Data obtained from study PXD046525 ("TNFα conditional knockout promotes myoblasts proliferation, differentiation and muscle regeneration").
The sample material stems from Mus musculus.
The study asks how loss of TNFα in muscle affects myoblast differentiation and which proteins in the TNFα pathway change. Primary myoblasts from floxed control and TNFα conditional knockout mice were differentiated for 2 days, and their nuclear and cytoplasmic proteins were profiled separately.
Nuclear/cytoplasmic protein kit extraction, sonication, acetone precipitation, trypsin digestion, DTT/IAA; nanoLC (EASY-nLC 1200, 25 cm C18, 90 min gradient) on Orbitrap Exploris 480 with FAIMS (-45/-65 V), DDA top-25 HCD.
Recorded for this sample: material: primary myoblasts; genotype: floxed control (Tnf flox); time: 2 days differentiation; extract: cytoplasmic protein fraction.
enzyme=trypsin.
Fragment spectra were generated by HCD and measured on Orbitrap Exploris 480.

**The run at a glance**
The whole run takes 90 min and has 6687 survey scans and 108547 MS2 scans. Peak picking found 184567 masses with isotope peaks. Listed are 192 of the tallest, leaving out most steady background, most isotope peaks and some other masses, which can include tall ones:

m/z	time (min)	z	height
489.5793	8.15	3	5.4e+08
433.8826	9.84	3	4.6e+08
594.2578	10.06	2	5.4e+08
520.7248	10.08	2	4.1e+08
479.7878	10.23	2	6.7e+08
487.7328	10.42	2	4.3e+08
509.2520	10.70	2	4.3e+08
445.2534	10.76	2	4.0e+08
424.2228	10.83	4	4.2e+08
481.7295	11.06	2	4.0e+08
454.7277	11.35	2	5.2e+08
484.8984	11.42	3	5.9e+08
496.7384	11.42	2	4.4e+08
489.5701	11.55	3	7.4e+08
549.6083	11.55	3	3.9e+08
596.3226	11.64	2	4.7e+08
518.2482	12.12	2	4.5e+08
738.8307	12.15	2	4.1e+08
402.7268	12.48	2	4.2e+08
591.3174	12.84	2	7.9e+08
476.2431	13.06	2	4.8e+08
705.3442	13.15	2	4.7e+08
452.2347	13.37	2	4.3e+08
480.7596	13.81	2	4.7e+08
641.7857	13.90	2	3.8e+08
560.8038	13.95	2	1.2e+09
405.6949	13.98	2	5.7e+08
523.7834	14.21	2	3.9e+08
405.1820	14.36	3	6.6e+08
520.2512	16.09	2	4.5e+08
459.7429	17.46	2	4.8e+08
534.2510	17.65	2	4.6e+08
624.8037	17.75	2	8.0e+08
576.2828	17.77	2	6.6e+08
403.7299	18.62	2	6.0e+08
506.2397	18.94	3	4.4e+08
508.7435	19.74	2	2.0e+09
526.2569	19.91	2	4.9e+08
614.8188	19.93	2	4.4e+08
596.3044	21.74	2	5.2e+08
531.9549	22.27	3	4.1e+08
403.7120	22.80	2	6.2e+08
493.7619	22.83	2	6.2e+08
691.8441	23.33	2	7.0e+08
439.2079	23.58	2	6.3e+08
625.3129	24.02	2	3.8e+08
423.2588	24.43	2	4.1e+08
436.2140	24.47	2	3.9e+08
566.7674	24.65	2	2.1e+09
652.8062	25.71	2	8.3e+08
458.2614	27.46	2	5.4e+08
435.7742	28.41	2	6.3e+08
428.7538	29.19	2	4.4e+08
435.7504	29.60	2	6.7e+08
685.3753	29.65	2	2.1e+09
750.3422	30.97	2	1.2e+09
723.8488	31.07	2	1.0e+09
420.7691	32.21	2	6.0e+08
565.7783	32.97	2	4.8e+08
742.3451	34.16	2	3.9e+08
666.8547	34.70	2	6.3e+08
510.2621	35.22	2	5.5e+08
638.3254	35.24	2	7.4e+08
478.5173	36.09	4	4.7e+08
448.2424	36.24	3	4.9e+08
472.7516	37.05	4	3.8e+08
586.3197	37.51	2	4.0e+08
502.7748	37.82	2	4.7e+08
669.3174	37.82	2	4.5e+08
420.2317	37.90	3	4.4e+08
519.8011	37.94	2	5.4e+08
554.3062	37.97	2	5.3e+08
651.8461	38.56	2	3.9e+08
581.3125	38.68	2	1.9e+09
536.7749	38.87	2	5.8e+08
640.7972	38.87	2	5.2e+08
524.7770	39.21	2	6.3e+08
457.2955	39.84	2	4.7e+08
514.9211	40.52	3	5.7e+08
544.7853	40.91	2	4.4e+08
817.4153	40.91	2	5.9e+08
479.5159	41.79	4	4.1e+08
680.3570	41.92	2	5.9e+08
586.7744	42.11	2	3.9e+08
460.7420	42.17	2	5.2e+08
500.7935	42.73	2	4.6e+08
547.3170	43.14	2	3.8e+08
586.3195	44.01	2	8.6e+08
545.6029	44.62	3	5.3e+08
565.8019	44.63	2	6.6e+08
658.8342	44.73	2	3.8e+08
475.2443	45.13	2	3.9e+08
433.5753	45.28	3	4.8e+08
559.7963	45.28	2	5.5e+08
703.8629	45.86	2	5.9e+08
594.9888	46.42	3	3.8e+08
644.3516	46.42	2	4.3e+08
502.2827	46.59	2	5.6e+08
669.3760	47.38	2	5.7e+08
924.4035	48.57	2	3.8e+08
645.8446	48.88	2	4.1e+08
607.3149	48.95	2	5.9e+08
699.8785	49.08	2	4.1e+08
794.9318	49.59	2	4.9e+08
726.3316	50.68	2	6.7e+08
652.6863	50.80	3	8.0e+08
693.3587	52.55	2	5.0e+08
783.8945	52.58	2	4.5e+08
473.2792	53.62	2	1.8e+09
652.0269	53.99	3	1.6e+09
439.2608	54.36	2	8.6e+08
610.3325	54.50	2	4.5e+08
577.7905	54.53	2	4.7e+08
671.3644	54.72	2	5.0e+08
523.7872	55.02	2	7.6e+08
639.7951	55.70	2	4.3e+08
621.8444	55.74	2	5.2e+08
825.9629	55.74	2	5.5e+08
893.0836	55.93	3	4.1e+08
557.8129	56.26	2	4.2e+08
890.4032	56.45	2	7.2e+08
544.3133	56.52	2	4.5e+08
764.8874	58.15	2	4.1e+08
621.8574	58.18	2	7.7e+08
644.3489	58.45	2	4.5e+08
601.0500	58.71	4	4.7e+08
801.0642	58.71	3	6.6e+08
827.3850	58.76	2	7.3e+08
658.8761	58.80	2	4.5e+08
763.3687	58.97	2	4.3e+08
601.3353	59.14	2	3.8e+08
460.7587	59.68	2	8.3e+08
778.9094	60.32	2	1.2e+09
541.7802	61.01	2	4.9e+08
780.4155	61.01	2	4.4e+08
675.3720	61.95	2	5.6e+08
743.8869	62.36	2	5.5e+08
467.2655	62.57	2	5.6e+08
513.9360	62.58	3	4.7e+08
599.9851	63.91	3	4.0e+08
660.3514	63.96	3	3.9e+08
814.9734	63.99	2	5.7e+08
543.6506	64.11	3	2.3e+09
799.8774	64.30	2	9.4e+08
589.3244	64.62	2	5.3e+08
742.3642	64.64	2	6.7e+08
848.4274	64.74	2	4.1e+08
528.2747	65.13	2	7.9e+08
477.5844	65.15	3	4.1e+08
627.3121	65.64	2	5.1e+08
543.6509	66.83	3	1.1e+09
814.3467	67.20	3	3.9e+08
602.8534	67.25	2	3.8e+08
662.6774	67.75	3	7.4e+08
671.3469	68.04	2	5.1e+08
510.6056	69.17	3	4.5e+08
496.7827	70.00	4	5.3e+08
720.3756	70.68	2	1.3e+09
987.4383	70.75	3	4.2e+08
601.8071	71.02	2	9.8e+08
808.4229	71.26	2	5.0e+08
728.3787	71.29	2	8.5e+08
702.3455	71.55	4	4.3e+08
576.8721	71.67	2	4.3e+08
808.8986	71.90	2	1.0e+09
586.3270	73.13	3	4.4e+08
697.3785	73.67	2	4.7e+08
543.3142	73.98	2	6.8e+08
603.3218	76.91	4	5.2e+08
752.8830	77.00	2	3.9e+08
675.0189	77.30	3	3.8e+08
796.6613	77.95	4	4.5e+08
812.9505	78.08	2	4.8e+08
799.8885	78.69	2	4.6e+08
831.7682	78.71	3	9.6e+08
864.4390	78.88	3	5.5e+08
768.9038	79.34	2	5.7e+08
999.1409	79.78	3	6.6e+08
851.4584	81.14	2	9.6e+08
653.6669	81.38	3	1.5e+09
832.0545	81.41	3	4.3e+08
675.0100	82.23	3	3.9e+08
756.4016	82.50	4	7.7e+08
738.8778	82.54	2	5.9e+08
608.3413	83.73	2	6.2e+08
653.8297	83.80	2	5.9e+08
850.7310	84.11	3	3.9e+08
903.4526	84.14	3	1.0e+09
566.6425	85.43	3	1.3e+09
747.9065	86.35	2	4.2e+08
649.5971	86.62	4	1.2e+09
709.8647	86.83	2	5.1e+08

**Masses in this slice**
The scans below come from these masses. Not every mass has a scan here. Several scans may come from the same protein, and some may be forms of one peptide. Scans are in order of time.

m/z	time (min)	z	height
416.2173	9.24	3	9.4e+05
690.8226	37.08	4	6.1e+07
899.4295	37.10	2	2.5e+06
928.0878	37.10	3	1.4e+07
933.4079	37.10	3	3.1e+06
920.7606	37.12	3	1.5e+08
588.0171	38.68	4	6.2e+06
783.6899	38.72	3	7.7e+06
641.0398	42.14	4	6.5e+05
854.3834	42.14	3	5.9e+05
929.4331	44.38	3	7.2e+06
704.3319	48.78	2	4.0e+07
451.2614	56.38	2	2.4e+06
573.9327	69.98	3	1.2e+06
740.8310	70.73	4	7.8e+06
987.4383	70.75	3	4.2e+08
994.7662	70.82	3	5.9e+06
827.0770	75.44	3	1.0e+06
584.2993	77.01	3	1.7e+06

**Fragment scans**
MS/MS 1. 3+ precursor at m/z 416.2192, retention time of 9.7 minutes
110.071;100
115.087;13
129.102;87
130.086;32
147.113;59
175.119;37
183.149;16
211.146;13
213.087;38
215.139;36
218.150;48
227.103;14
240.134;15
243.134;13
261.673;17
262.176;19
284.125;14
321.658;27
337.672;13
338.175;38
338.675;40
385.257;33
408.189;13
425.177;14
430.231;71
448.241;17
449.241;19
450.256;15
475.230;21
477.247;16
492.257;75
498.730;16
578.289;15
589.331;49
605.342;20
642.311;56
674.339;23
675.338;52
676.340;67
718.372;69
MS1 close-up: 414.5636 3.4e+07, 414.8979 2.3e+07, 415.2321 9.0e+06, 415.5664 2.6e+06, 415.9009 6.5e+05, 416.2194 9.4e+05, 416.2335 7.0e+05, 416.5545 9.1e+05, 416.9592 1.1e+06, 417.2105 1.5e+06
Peak assignments:
* 147.113 = y1 +K
* 218.150 = y2 +A
* 430.231 = y4 +PD
* 642.311 = y6 +PD
* 321.658 = y6^2
* 492.257 = b4
* 605.342 = b5 +I
* 129.102 = y1-H2O
* 130.086 = y1-NH3
* 338.175 = b3-NH3
* 475.230 = b4-NH3
* 183.149 = int(IP-CO)
* 211.146 = int(IP)
* 213.087 = int(PD)
* 227.103 = int(PE)
* 284.125 = int(PDA)
* 477.247 = int(PEHI)
* 110.071 = imm H
Best hit: KPEHIPDPDAK 0.99
Source protein: Calreticulin (Calr, P14211)

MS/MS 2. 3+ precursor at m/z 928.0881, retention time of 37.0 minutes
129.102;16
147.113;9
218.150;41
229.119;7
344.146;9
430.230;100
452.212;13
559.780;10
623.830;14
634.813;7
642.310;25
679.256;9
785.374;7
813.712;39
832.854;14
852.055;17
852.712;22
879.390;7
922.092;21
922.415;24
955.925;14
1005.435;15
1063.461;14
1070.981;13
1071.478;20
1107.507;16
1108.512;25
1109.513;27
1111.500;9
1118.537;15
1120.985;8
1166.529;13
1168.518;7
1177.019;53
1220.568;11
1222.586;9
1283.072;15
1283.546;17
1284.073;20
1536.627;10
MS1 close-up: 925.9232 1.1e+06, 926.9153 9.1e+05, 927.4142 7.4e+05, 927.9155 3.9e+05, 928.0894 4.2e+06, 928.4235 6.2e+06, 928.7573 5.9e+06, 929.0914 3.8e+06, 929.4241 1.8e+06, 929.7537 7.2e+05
Peak assignments:
* 147.113 = y1 +K
* 218.150 = y2 +A
* 430.230 = y4 +PD
* 642.310 = y6 +PD
* 1118.537 = y10
* 559.780 = y10^2
* 623.830 = y11^2 +K
* 785.374 = y13^2 +WD[Cation:Na]
* 955.925 = y16^2 +PED
* 813.712 = y21^3
* 852.055 = y22^3 +D
* 229.119 = b2 +ID
* 344.146 = b3 +D
* 1536.627 = b13
* 832.854 = b14^2 +K
* 1070.981 = b18^2
* 1177.019 = b20^2 +PD
* 1283.072 = b22^2 +PD
* 129.102 = y1-H2O
* 1005.435 = b17-H2O^2
* 1168.518 = b20-NH3^2
* 922.092 = p-H2O^3
* 922.415 = p-NH3^3
* 1071.478 = b18^2 iso1
Best hit: IDDPTDSKPEDWDKPEHIPDPDAK + a sodium ion in place of a proton (+21.982 Da) (site open) 0.40; alternatively other 0.60
Source protein: Calreticulin (Calr, P14211), if the peptide is right

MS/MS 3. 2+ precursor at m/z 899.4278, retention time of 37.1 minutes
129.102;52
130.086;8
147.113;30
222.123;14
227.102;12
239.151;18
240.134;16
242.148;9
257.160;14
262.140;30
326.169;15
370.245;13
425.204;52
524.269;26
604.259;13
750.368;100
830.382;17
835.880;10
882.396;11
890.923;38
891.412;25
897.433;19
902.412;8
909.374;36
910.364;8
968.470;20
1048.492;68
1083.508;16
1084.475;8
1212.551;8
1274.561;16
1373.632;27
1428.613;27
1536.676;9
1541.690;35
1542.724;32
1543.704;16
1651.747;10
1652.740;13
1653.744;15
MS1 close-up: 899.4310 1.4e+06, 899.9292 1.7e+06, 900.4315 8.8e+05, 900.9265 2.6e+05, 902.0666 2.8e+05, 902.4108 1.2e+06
Peak assignments:
* 147.113 = y1 +K
* 262.140 = y2 +D
* 425.204 = y3 +Y
* 524.269 = y4 +V
* 750.368 = y6 +PE
* 897.433 = y7 +F
* 968.470 = y8 +A
* 1083.508 = y9 +D
* 1428.613 = y12 +GC[Carbamidomethyl]Q
* 1541.690 = y13 +L
* 257.160 = b2 +KQ
* 370.245 = b3 +L
* 830.382 = b7
* 1048.492 = b9 +AF
* 1373.632 = b12 +PEV
* 1651.747 = b14 +YD
* 129.102 = y1-H2O
* 130.086 = y1-NH3
* 1652.740 = y14-NH3
* 239.151 = b2-H2O
* 240.134 = b2-NH3
* 890.923 = p-NH3^2
* 227.102 = int(PE)
* 242.148 = int(QL)
* 326.169 = int(PEV)
* 604.259 = int(PEVYD)
* 1653.744 = y14-NH3 iso1
Best hit: KQLGC[Carbamidomethyl]QDAFPEVYDK 0.99
Source protein: Delta(24)-sterol reductase (Dhcr24, Q8VCH6)

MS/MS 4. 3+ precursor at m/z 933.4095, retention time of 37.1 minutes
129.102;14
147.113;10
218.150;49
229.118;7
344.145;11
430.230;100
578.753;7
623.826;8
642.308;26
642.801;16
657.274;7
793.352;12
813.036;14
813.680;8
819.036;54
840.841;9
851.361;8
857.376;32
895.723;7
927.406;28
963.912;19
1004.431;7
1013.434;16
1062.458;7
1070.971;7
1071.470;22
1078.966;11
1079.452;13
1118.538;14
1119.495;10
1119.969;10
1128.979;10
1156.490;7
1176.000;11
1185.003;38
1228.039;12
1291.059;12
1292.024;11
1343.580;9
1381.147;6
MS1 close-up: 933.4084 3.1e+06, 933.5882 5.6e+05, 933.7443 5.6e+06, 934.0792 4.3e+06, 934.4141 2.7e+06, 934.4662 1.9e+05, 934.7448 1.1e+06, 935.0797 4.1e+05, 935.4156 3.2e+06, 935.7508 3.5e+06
Compared with scan 1, this peptide measures about 1551.57 Da heavier. Recurring here: that scan's y1, y2, y4 and y6.
Peak assignments:
* 147.113 = y1 +K
* 218.150 = y2 +A
* 430.230 = y4 +PD
* 642.308 = y6 +PD
* 1118.538 = y10
* 623.826 = y11^2 +K
* 793.352 = y13^2 +WD[Cation:Ca]
* 963.912 = y16^2 +PED
* 1071.470 = y18^2 +SK
* 1128.979 = y19^2 +D
* 1228.039 = y21^2 +PT
* 857.376 = y22^3 +D
* 229.118 = b2 +ID
* 344.145 = b3 +D
* 657.274 = b6 +PTD
* 840.841 = b14^2
* 1078.966 = b18^2
* 1185.003 = b20^2 +PD
* 129.102 = y1-H2O
* 1176.000 = b20-H2O^2
* 927.406 = p-H2O^3
Best hit: IDDPTDSKPEDWDKPEHIPDPDAK with a calcium ion in place of two protons (+37.947 Da); the site is not settled 0.90
Source protein: Calreticulin (Calr, P14211)

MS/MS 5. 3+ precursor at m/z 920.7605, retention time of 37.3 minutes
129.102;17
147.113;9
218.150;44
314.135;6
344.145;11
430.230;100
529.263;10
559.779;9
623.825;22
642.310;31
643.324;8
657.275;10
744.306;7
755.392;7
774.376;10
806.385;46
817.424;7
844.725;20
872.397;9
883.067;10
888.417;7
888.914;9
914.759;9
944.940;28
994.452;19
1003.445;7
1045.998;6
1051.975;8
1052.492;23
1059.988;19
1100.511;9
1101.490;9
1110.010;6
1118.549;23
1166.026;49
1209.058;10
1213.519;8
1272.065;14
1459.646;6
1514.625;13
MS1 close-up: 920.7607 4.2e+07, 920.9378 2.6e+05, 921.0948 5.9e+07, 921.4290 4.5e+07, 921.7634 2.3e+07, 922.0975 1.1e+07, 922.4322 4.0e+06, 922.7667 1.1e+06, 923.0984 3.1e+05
Relative to scan 4, this peptide measures about 37.95 Da lighter. The peaks in common include that scan's b3, b6, y1, y2, y4, y6, y10 and y11^2. Moved by the same mass, divided by the ion's charge: that scan's b18^2 to 1059.988, b20^2 to 1166.026, y13^2 to 774.376, y16^2 to 944.940, y18^2 to 1052.492.
Peak assignments:
* 147.113 = y1 +K
* 218.150 = y2 +A
* 430.230 = y4 +PD
* 642.310 = y6 +PD
* 755.392 = y7 +I
* 1118.549 = y10 +PEH
* 559.779 = y10^2
* 623.825 = y11^2 +K
* 774.376 = y13^2 +WD
* 944.940 = y16^2 +PED
* 1052.492 = y18^2 +SK
* 1110.010 = y19^2 +D
* 1209.058 = y21^2 +PT
* 806.385 = y21^3
* 844.725 = y22^3 +D
* 883.067 = y23^3 +D
* 344.145 = b3 +IDD
* 657.275 = b6 +PTD
* 744.306 = b7 +S
* 872.397 = b8 +K
* 1213.519 = b11 +PED
* 1514.625 = b13 +WD
* 1003.445 = b17^2
* 1059.988 = b18^2 +I
* 1166.026 = b20^2 +PD
* 1272.065 = b22^2 +PD
* 129.102 = y1-H2O
* 1101.490 = y19-NH3^2
* 914.759 = p-H2O^3
* 314.135 = int(DPT)
* 529.263 = int(PTDSK)
Best hit: IDDPTDSKPEDWDKPEHIPDPDAK 0.99
Source protein: Calreticulin (Calr, P14211)

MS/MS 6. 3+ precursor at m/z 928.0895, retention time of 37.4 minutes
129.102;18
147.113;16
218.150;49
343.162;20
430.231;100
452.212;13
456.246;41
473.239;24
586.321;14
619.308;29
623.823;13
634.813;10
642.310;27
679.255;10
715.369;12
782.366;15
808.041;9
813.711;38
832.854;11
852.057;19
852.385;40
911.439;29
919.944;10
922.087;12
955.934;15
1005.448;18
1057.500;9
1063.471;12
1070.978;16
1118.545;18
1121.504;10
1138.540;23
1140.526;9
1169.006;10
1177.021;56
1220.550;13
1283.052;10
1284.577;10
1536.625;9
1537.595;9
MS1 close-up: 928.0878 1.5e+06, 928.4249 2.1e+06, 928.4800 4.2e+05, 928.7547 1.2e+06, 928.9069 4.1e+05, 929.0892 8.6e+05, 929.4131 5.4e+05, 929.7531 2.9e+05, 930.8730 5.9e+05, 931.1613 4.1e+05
Peak assignments:
* 147.113 = y1 +K
* 218.150 = y2 +A
* 430.231 = y4 +PD
* 642.310 = y6 +PD
* 1118.545 = y10
* 623.823 = y11^2 +K
* 955.934 = y16^2
* 813.711 = y21^3
* 852.057 = y22^3 +D
* 1536.625 = b13
* 832.854 = b14^2 +K
* 1070.978 = b18^2
* 1177.021 = b20^2 +PD
* 1283.052 = b22^2 +PD
* 129.102 = y1-H2O
* 1005.448 = b17-H2O^2
* 922.087 = p-H2O^3
* 852.385 = y22^3 iso1
Best hit: IDDPTDSKPEDWDKPEHIPDPDAK plus a sodium ion in place of a proton (+21.982 Da), site not determined 0.40; alternatively other 0.60
Source protein: Calreticulin (Calr, P14211), if the peptide is right

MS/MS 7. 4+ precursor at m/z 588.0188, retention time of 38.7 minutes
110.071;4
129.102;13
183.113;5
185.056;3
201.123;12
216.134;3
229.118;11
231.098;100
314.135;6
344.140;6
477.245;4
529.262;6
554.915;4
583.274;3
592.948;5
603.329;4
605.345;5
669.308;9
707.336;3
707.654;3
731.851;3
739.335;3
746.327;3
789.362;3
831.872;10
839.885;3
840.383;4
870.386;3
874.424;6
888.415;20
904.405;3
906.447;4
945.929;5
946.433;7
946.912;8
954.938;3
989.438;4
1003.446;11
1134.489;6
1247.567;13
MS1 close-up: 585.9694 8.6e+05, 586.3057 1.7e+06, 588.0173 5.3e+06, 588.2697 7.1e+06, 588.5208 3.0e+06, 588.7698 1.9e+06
Against scan 5, this peptide measures about 411.21 Da lighter. Shared peaks include that scan's b3 and b17^2. Moved by the same mass, divided by the ion's charge: that scan's y6 to 231.098 (y2 here), y10 to 707.336 (y6 here), y16^2 to 739.335 (y12^2 here), y19^2 to 904.405 (y15^2 here), y22^3 to 707.654 (y18^3 here).
Peak assignments:
* 231.098 = y2 +PD
* 707.336 = y6
* 739.335 = y12^2
* 904.405 = y15^2 +DSK
* 954.938 = y16^2 +T
* 707.654 = y18^3 +DP
* 229.118 = b2 +ID
* 344.140 = b3 +D
* 870.386 = b15^2
* 1003.446 = b17^2 +EH
* 669.308 = b17^3
* 945.929 = y16-H2O^2
* 946.433 = y16-NH3^2
* 201.123 = a2
* 216.134 = int(SK)
* 314.135 = int(DPT)
* 477.245 = int(PEHI)
* 529.262 = int(PTDSK)
* 110.071 = imm H
Best hit: IDDPTDSKPEDWDKPEHIPD 0.90
Source protein: Calreticulin (Calr, P14211)

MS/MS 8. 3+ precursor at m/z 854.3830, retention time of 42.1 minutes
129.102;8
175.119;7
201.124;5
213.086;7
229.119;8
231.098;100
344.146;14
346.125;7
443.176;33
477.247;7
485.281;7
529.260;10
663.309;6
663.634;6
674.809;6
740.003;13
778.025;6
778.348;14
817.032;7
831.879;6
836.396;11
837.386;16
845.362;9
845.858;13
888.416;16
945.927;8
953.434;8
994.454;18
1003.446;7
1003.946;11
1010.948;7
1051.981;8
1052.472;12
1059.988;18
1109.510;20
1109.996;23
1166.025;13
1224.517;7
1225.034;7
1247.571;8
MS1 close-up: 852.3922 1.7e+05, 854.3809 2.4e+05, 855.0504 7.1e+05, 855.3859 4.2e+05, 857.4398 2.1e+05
Compared with scan 5, the neutral mass is about 199.13 Da lighter. Recurring here: scan 5's b3, b17^2, b18^2 and b20^2. Moved by the same mass, divided by the ion's charge: scan 5's y4 to 231.098 (y2 here), y6 to 443.176 (y4 here), y13^2 to 674.809 (y11^2 here), y16^2 to 845.362 (y14^2 here), y21^2 to 1109.510 (y19^2 here).
Peak assignments:
* 231.098 = y2 +PD
* 346.125 = y3 +D
* 443.176 = y4 +P
* 674.809 = y11^2
* 845.362 = y14^2 +PED
* 1109.510 = y19^2
* 740.003 = y19^3
* 778.348 = y20^3 +D
* 1224.517 = y21^2 +D
* 229.119 = b2 +ID
* 344.146 = b3 +D
* 1003.446 = b17^2
* 1059.988 = b18^2 +I
* 1166.025 = b20^2 +PD
* 213.086 = y2-H2O
* 1051.981 = y18-H2O^2
* 1052.472 = y18-NH3^2
* 994.454 = b17-H2O^2
* 201.124 = a2
* 477.247 = int(PEHI)
* 529.260 = int(PTDSK)
* 845.858 = y14^2 iso1
* 1003.946 = b17^2 iso1
Best hit: IDDPTDSKPEDWDKPEHIPDPD 0.90
Source protein: Calreticulin (Calr, P14211)

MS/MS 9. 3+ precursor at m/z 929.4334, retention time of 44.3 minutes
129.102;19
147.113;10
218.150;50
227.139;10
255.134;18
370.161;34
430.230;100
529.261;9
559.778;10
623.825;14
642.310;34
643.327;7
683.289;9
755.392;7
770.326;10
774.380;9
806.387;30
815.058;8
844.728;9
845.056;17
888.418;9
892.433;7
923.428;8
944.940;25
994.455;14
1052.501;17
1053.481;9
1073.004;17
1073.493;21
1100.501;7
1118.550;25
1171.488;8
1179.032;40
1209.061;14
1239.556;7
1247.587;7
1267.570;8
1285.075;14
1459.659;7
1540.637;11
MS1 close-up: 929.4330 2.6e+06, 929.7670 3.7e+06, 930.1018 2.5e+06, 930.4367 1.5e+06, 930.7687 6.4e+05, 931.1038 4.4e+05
Compared with scan 5, this peptide measures about 26.02 Da heavier. Recurring here: that scan's y10, y10^2, y11^2, y13^2, y16^2, y18^2, y21^2 and y22^3. Moved by the same mass, divided by the ion's charge: scan 5's b3 to 370.161, b6 to 683.289, b7 to 770.326, b13 to 1540.637, b20^2 to 1179.032.
Peak assignments:
* 147.113 = y1 +K
* 218.150 = y2 +A
* 430.230 = y4 +PD
* 642.310 = y6 +PD
* 755.392 = y7 +I
* 1118.550 = y10 +PEH
* 559.778 = y10^2
* 623.825 = y11^2 +K
* 774.380 = y13^2 +WD
* 944.940 = y16^2 +PED
* 1052.501 = y18^2 +SK
* 1209.061 = y21^2 +PTD
* 844.728 = y22^3 +D
* 255.134 = b2 +[Delta:H(2)C(2)]-ID
* 370.161 = b3 +D
* 683.289 = b6 +PTD
* 770.326 = b7 +S
* 1540.637 = b13
* 1179.032 = b20^2
* 1285.075 = b22^2 +PD
* 129.102 = y1-H2O
* 227.139 = a2
* 923.428 = p-H2O^3
* 529.261 = int(PTDSK)
* 845.056 = y22^3 iso1
Best hit: [Delta:H(2)C(2)]-IDDPTDSKPEDWDKPEHIPDPDAK 0.70; alternatively other 0.30
Source protein: Calreticulin (Calr, P14211), if the peptide is right

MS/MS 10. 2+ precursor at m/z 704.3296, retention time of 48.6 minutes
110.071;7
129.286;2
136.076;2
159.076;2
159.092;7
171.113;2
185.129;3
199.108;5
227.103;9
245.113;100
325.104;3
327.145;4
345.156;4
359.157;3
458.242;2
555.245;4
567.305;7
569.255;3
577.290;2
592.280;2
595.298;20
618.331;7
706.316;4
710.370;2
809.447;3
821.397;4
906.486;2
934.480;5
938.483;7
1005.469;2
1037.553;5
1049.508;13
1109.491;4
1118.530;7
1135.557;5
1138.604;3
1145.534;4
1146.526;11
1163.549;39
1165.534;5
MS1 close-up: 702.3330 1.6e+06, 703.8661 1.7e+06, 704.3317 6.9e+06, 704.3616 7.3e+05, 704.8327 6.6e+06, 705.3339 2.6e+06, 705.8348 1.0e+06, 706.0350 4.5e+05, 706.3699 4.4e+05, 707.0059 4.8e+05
Peak assignments:
* 245.113 = y2 +PE
* 359.157 = y3 +N
* 159.076 = b2 +GT
* 345.156 = b3 +W
* 458.242 = b4 +I
* 595.298 = b5 +H
* 821.397 = b7 +PE
* 934.480 = b8 +I
* 1049.508 = b9 +D
* 1163.549 = b10 +N
* 227.103 = y2-H2O
* 569.255 = y5-H2O
* 327.145 = b3-H2O
* 577.290 = b5-H2O
* 1145.534 = b10-H2O
* 1146.526 = b10-NH3
* 567.305 = a5
* 906.486 = a8
* 1135.557 = a10
* 110.071 = imm H
* 159.092 = imm W
Best hit: GTWIHPEIDNPE 0.99
Source protein: Calreticulin (Calr, P14211)

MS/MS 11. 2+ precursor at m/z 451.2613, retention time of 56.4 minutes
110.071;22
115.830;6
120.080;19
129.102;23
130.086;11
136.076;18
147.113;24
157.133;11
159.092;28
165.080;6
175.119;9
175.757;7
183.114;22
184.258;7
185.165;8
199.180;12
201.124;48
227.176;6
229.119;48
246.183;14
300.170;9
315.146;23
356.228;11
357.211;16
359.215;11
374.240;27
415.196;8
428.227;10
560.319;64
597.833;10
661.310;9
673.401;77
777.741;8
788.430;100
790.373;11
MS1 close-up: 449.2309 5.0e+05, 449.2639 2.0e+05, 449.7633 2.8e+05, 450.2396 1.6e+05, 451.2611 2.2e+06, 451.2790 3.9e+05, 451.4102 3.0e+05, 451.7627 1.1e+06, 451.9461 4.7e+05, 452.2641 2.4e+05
Peak assignments:
* 147.113 = y1 +K
* 246.183 = y2 +V
* 374.240 = y3 +Q
* 560.319 = y4 +W
* 673.401 = y5 +L
* 788.430 = y6 +D
* 229.119 = b2 +LD
* 129.102 = y1-H2O
* 130.086 = y1-NH3
* 356.228 = y3-H2O
* 357.211 = y3-NH3
* 201.124 = a2
* 300.170 = int(LW)
* 315.146 = int(WQ)
* 415.196 = int(DLW)
* 428.227 = int(LWQ)
* 159.092 = imm W
Best hit: LDLWQVK 0.99
Source protein: Calreticulin (Calr, P14211)

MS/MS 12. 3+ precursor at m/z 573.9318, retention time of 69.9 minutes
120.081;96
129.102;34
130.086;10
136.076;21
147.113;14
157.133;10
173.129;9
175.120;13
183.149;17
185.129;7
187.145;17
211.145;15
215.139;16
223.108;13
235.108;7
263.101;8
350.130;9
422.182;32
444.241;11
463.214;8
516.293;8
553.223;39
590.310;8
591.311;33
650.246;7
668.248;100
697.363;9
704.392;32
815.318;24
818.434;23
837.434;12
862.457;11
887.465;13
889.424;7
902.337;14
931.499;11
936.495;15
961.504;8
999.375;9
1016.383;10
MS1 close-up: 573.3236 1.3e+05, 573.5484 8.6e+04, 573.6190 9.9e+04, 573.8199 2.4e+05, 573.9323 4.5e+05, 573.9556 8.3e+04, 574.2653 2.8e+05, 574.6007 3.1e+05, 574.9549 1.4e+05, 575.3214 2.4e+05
Peak assignments:
* 175.120 = y1 +R
* 422.182 = y3 +SC[Carbamidomethyl]
* 553.223 = y4 +M
* 668.248 = y5 +D
* 815.318 = y6 +F
* 902.337 = y7 +S
* 1016.383 = y8 +N
* 444.241 = b4
* 591.311 = b5 +F
* 704.392 = b6 +L
* 818.434 = b7 +N
* 650.246 = y5-H2O
* 999.375 = y8-NH3
* 887.465 = b8-H2O
* 235.108 = int(SF)
* 263.101 = int(DF)
* 350.130 = int(SDF)
* 463.214 = int(ISDF)
* 120.081 = imm F
Best hit: KISDFLNSFDMSC[Carbamidomethyl]R 0.99
Source protein: Protein BRICK1 (Brk1, Q91VR8)

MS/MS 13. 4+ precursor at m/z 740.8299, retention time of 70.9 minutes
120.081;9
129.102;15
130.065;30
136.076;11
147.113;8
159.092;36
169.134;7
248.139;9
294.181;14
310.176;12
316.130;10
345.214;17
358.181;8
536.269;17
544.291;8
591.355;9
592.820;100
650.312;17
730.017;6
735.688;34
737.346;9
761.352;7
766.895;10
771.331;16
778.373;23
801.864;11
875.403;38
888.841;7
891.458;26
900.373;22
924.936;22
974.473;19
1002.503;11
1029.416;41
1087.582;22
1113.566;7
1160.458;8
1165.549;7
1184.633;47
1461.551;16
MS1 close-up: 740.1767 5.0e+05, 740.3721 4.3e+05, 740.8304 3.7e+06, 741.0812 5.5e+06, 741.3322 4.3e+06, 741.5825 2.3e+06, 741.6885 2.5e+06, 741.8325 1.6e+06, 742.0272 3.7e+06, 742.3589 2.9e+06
Peak assignments:
* 147.113 = y1 +K
* 310.176 = y2 +Y
* 536.269 = y4 +PE
* 650.312 = y5 +N
* 778.373 = y6 +Q
* 891.458 = y7 +I
* 1087.582 = y9 +PV
* 544.291 = y9^2
* 1184.633 = y10 +P
* 592.820 = y10^2
* 771.331 = b6
* 900.373 = b7 +E
* 1029.416 = b8 +E
* 1160.458 = b9 +M
* 1461.551 = b12 +DGE
* 888.841 = b14^2 +WE
* 129.102 = y1-H2O
* 761.352 = y6-NH3
* 294.181 = int(PPV)
* 316.130 = int(EW)
* 136.076 = imm Y
* 159.092 = imm W
Best hit: KPEDWDEEMDGEWEPPVIQNPEYK 0.99
Source protein: Calreticulin (Calr, P14211)

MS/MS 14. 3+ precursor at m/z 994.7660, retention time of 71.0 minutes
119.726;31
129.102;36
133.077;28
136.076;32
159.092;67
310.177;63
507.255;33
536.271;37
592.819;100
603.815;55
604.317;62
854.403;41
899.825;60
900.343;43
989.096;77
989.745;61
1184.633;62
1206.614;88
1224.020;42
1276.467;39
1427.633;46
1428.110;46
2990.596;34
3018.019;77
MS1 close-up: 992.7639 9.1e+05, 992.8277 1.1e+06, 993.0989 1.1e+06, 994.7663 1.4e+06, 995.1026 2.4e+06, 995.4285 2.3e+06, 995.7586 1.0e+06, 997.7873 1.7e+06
Peak assignments:
* 310.177 = y2 +YK
* 536.271 = y4 +PE
* 1184.633 = y10
* 592.819 = y10^2
* 854.403 = y14^2
* 899.825 = b14^2
* 1224.020 = b20^2
* 129.102 = y1-H2O
* 989.096 = p-NH3^3
* 136.076 = imm Y
* 159.092 = imm W
Best hit: KPEDWDEEMDGEWEPPVIQNPEYK with a sodium ion in place of a proton (+21.982 Da); the site is not settled 0.40; alternatively other 0.60
Source protein: Calreticulin (Calr, P14211), if the peptide is right

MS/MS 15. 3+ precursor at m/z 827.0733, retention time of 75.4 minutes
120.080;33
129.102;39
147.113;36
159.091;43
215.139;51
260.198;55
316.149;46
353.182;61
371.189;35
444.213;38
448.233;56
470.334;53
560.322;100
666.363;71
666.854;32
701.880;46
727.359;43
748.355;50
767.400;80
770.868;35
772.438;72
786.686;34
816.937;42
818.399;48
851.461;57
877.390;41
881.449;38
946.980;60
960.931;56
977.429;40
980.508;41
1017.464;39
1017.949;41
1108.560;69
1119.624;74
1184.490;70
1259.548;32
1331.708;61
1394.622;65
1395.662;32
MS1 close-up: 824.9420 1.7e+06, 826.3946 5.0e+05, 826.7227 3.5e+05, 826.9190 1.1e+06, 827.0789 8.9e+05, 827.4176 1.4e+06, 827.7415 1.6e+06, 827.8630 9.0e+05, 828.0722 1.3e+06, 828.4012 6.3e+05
Peak assignments:
* 147.113 = y1 +K
* 772.438 = y7
* 1119.624 = y10 +PHL
* 560.322 = y10^2
* 1331.708 = y12 +PD
* 666.363 = y12^2
* 701.880 = y13^2 +A
* 767.400 = y14^2 +M
* 816.937 = y15^2 +V
* 881.449 = y16^2 +E
* 946.980 = y17^2 +M
* 371.189 = b3 +ELQ
* 129.102 = y1-H2O
* 353.182 = b3-H2O
* 215.139 = a2
Best hit: ELQSEMEVMAPDPHLPVGMIQK 0.90
Source protein: Leiomodin-3 (Lmod3, E9QA62)

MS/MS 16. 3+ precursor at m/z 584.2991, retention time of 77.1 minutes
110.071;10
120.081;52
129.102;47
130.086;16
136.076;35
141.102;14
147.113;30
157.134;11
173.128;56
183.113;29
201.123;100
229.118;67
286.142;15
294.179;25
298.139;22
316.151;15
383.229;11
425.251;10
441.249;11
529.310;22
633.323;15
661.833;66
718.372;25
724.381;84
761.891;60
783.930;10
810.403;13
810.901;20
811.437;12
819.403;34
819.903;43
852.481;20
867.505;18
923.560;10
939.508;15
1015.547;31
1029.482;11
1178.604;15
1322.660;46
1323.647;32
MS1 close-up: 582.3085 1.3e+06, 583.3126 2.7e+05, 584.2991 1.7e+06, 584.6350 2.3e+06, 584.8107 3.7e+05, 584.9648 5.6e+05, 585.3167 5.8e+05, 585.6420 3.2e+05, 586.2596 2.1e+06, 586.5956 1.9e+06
Peak assignments:
* 147.113 = y1 +K
* 294.179 = y2 +F
* 441.249 = y3 +F
* 724.381 = y5 +PW
* 852.481 = y6 +K
* 1015.547 = y7 +Y
* 1178.604 = y8 +Y
* 633.323 = y9^2 +S
* 1322.660 = y10 +G
* 661.833 = y10^2
* 718.372 = y11^2 +I
* 761.891 = y12^2 +S
* 819.403 = y13^2 +N[Deamidated]
* 229.118 = b2 +LN[Deamidated]
* 316.151 = b3 +S
* 129.102 = y1-H2O
* 130.086 = y1-NH3
* 810.403 = y13-H2O^2
* 298.139 = b3-H2O
* 201.123 = a2
* 120.081 = imm F
* 136.076 = imm Y
* 810.901 = y13-H2O^2 iso1
* 819.903 = y13^2 iso1
Best hit: LN[Deamidated]SIGSYYKPWFFK 0.99
Source protein: Delta(24)-sterol reductase (Dhcr24, Q8VCH6)

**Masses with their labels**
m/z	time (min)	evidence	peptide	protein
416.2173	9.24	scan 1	KPEHIPDPDAK	Calr
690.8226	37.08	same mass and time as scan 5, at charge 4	IDDPTDSKPEDWDKPEHIPDPDAK	Calr
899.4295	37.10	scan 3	KQLGC[Carbamidomethyl]QDAFPEVYDK	Dhcr24
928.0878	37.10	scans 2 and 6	IDDPTDSKPEDWDKPEHIPDPDAK with a sodium ion in place of a proton (+21.982 Da) (unlocalised) (only a guess)	Calr, if the peptide is right
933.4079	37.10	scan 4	IDDPTDSKPEDWDKPEHIPDPDAK plus a calcium ion in place of two protons (+37.947 Da), site not determined	Calr
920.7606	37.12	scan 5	IDDPTDSKPEDWDKPEHIPDPDAK	Calr
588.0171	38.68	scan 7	IDDPTDSKPEDWDKPEHIPD	Calr
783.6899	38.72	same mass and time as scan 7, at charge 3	IDDPTDSKPEDWDKPEHIPD	Calr
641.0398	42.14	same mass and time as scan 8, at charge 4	IDDPTDSKPEDWDKPEHIPDPD	Calr
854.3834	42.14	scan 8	IDDPTDSKPEDWDKPEHIPDPD	Calr
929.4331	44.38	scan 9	[Delta:H(2)C(2)]-IDDPTDSKPEDWDKPEHIPDPDAK (uncertain)	Calr, if the peptide is right
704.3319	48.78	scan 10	GTWIHPEIDNPE	Calr
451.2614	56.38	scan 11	LDLWQVK	Calr
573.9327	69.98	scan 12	KISDFLNSFDMSC[Carbamidomethyl]R	Brk1
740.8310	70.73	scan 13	KPEDWDEEMDGEWEPPVIQNPEYK	Calr
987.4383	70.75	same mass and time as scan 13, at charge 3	KPEDWDEEMDGEWEPPVIQNPEYK	Calr
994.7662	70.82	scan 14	KPEDWDEEMDGEWEPPVIQNPEYK, carrying a sodium ion in place of a proton (+21.982 Da) at an undetermined site (only a guess)	Calr, if the peptide is right
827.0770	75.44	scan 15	ELQSEMEVMAPDPHLPVGMIQK	Lmod3
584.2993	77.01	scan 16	LN[Deamidated]SIGSYYKPWFFK	Dhcr24

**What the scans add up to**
- Scans 1, 4, 5, 7, 8, 10, 11 and 13: 7 peptides of Calreticulin (Calr, P14211). These scans cover residues 225-272, 287-298 and 316-322 of its 416 residues. Scans 2, 6, 9 and 14 may belong here too.
- Scans 3 and 16: 2 peptides of Delta(24)-sterol reductase (Dhcr24, Q8VCH6). These scans cover residues 293-306 and 495-509 of its 516 residues.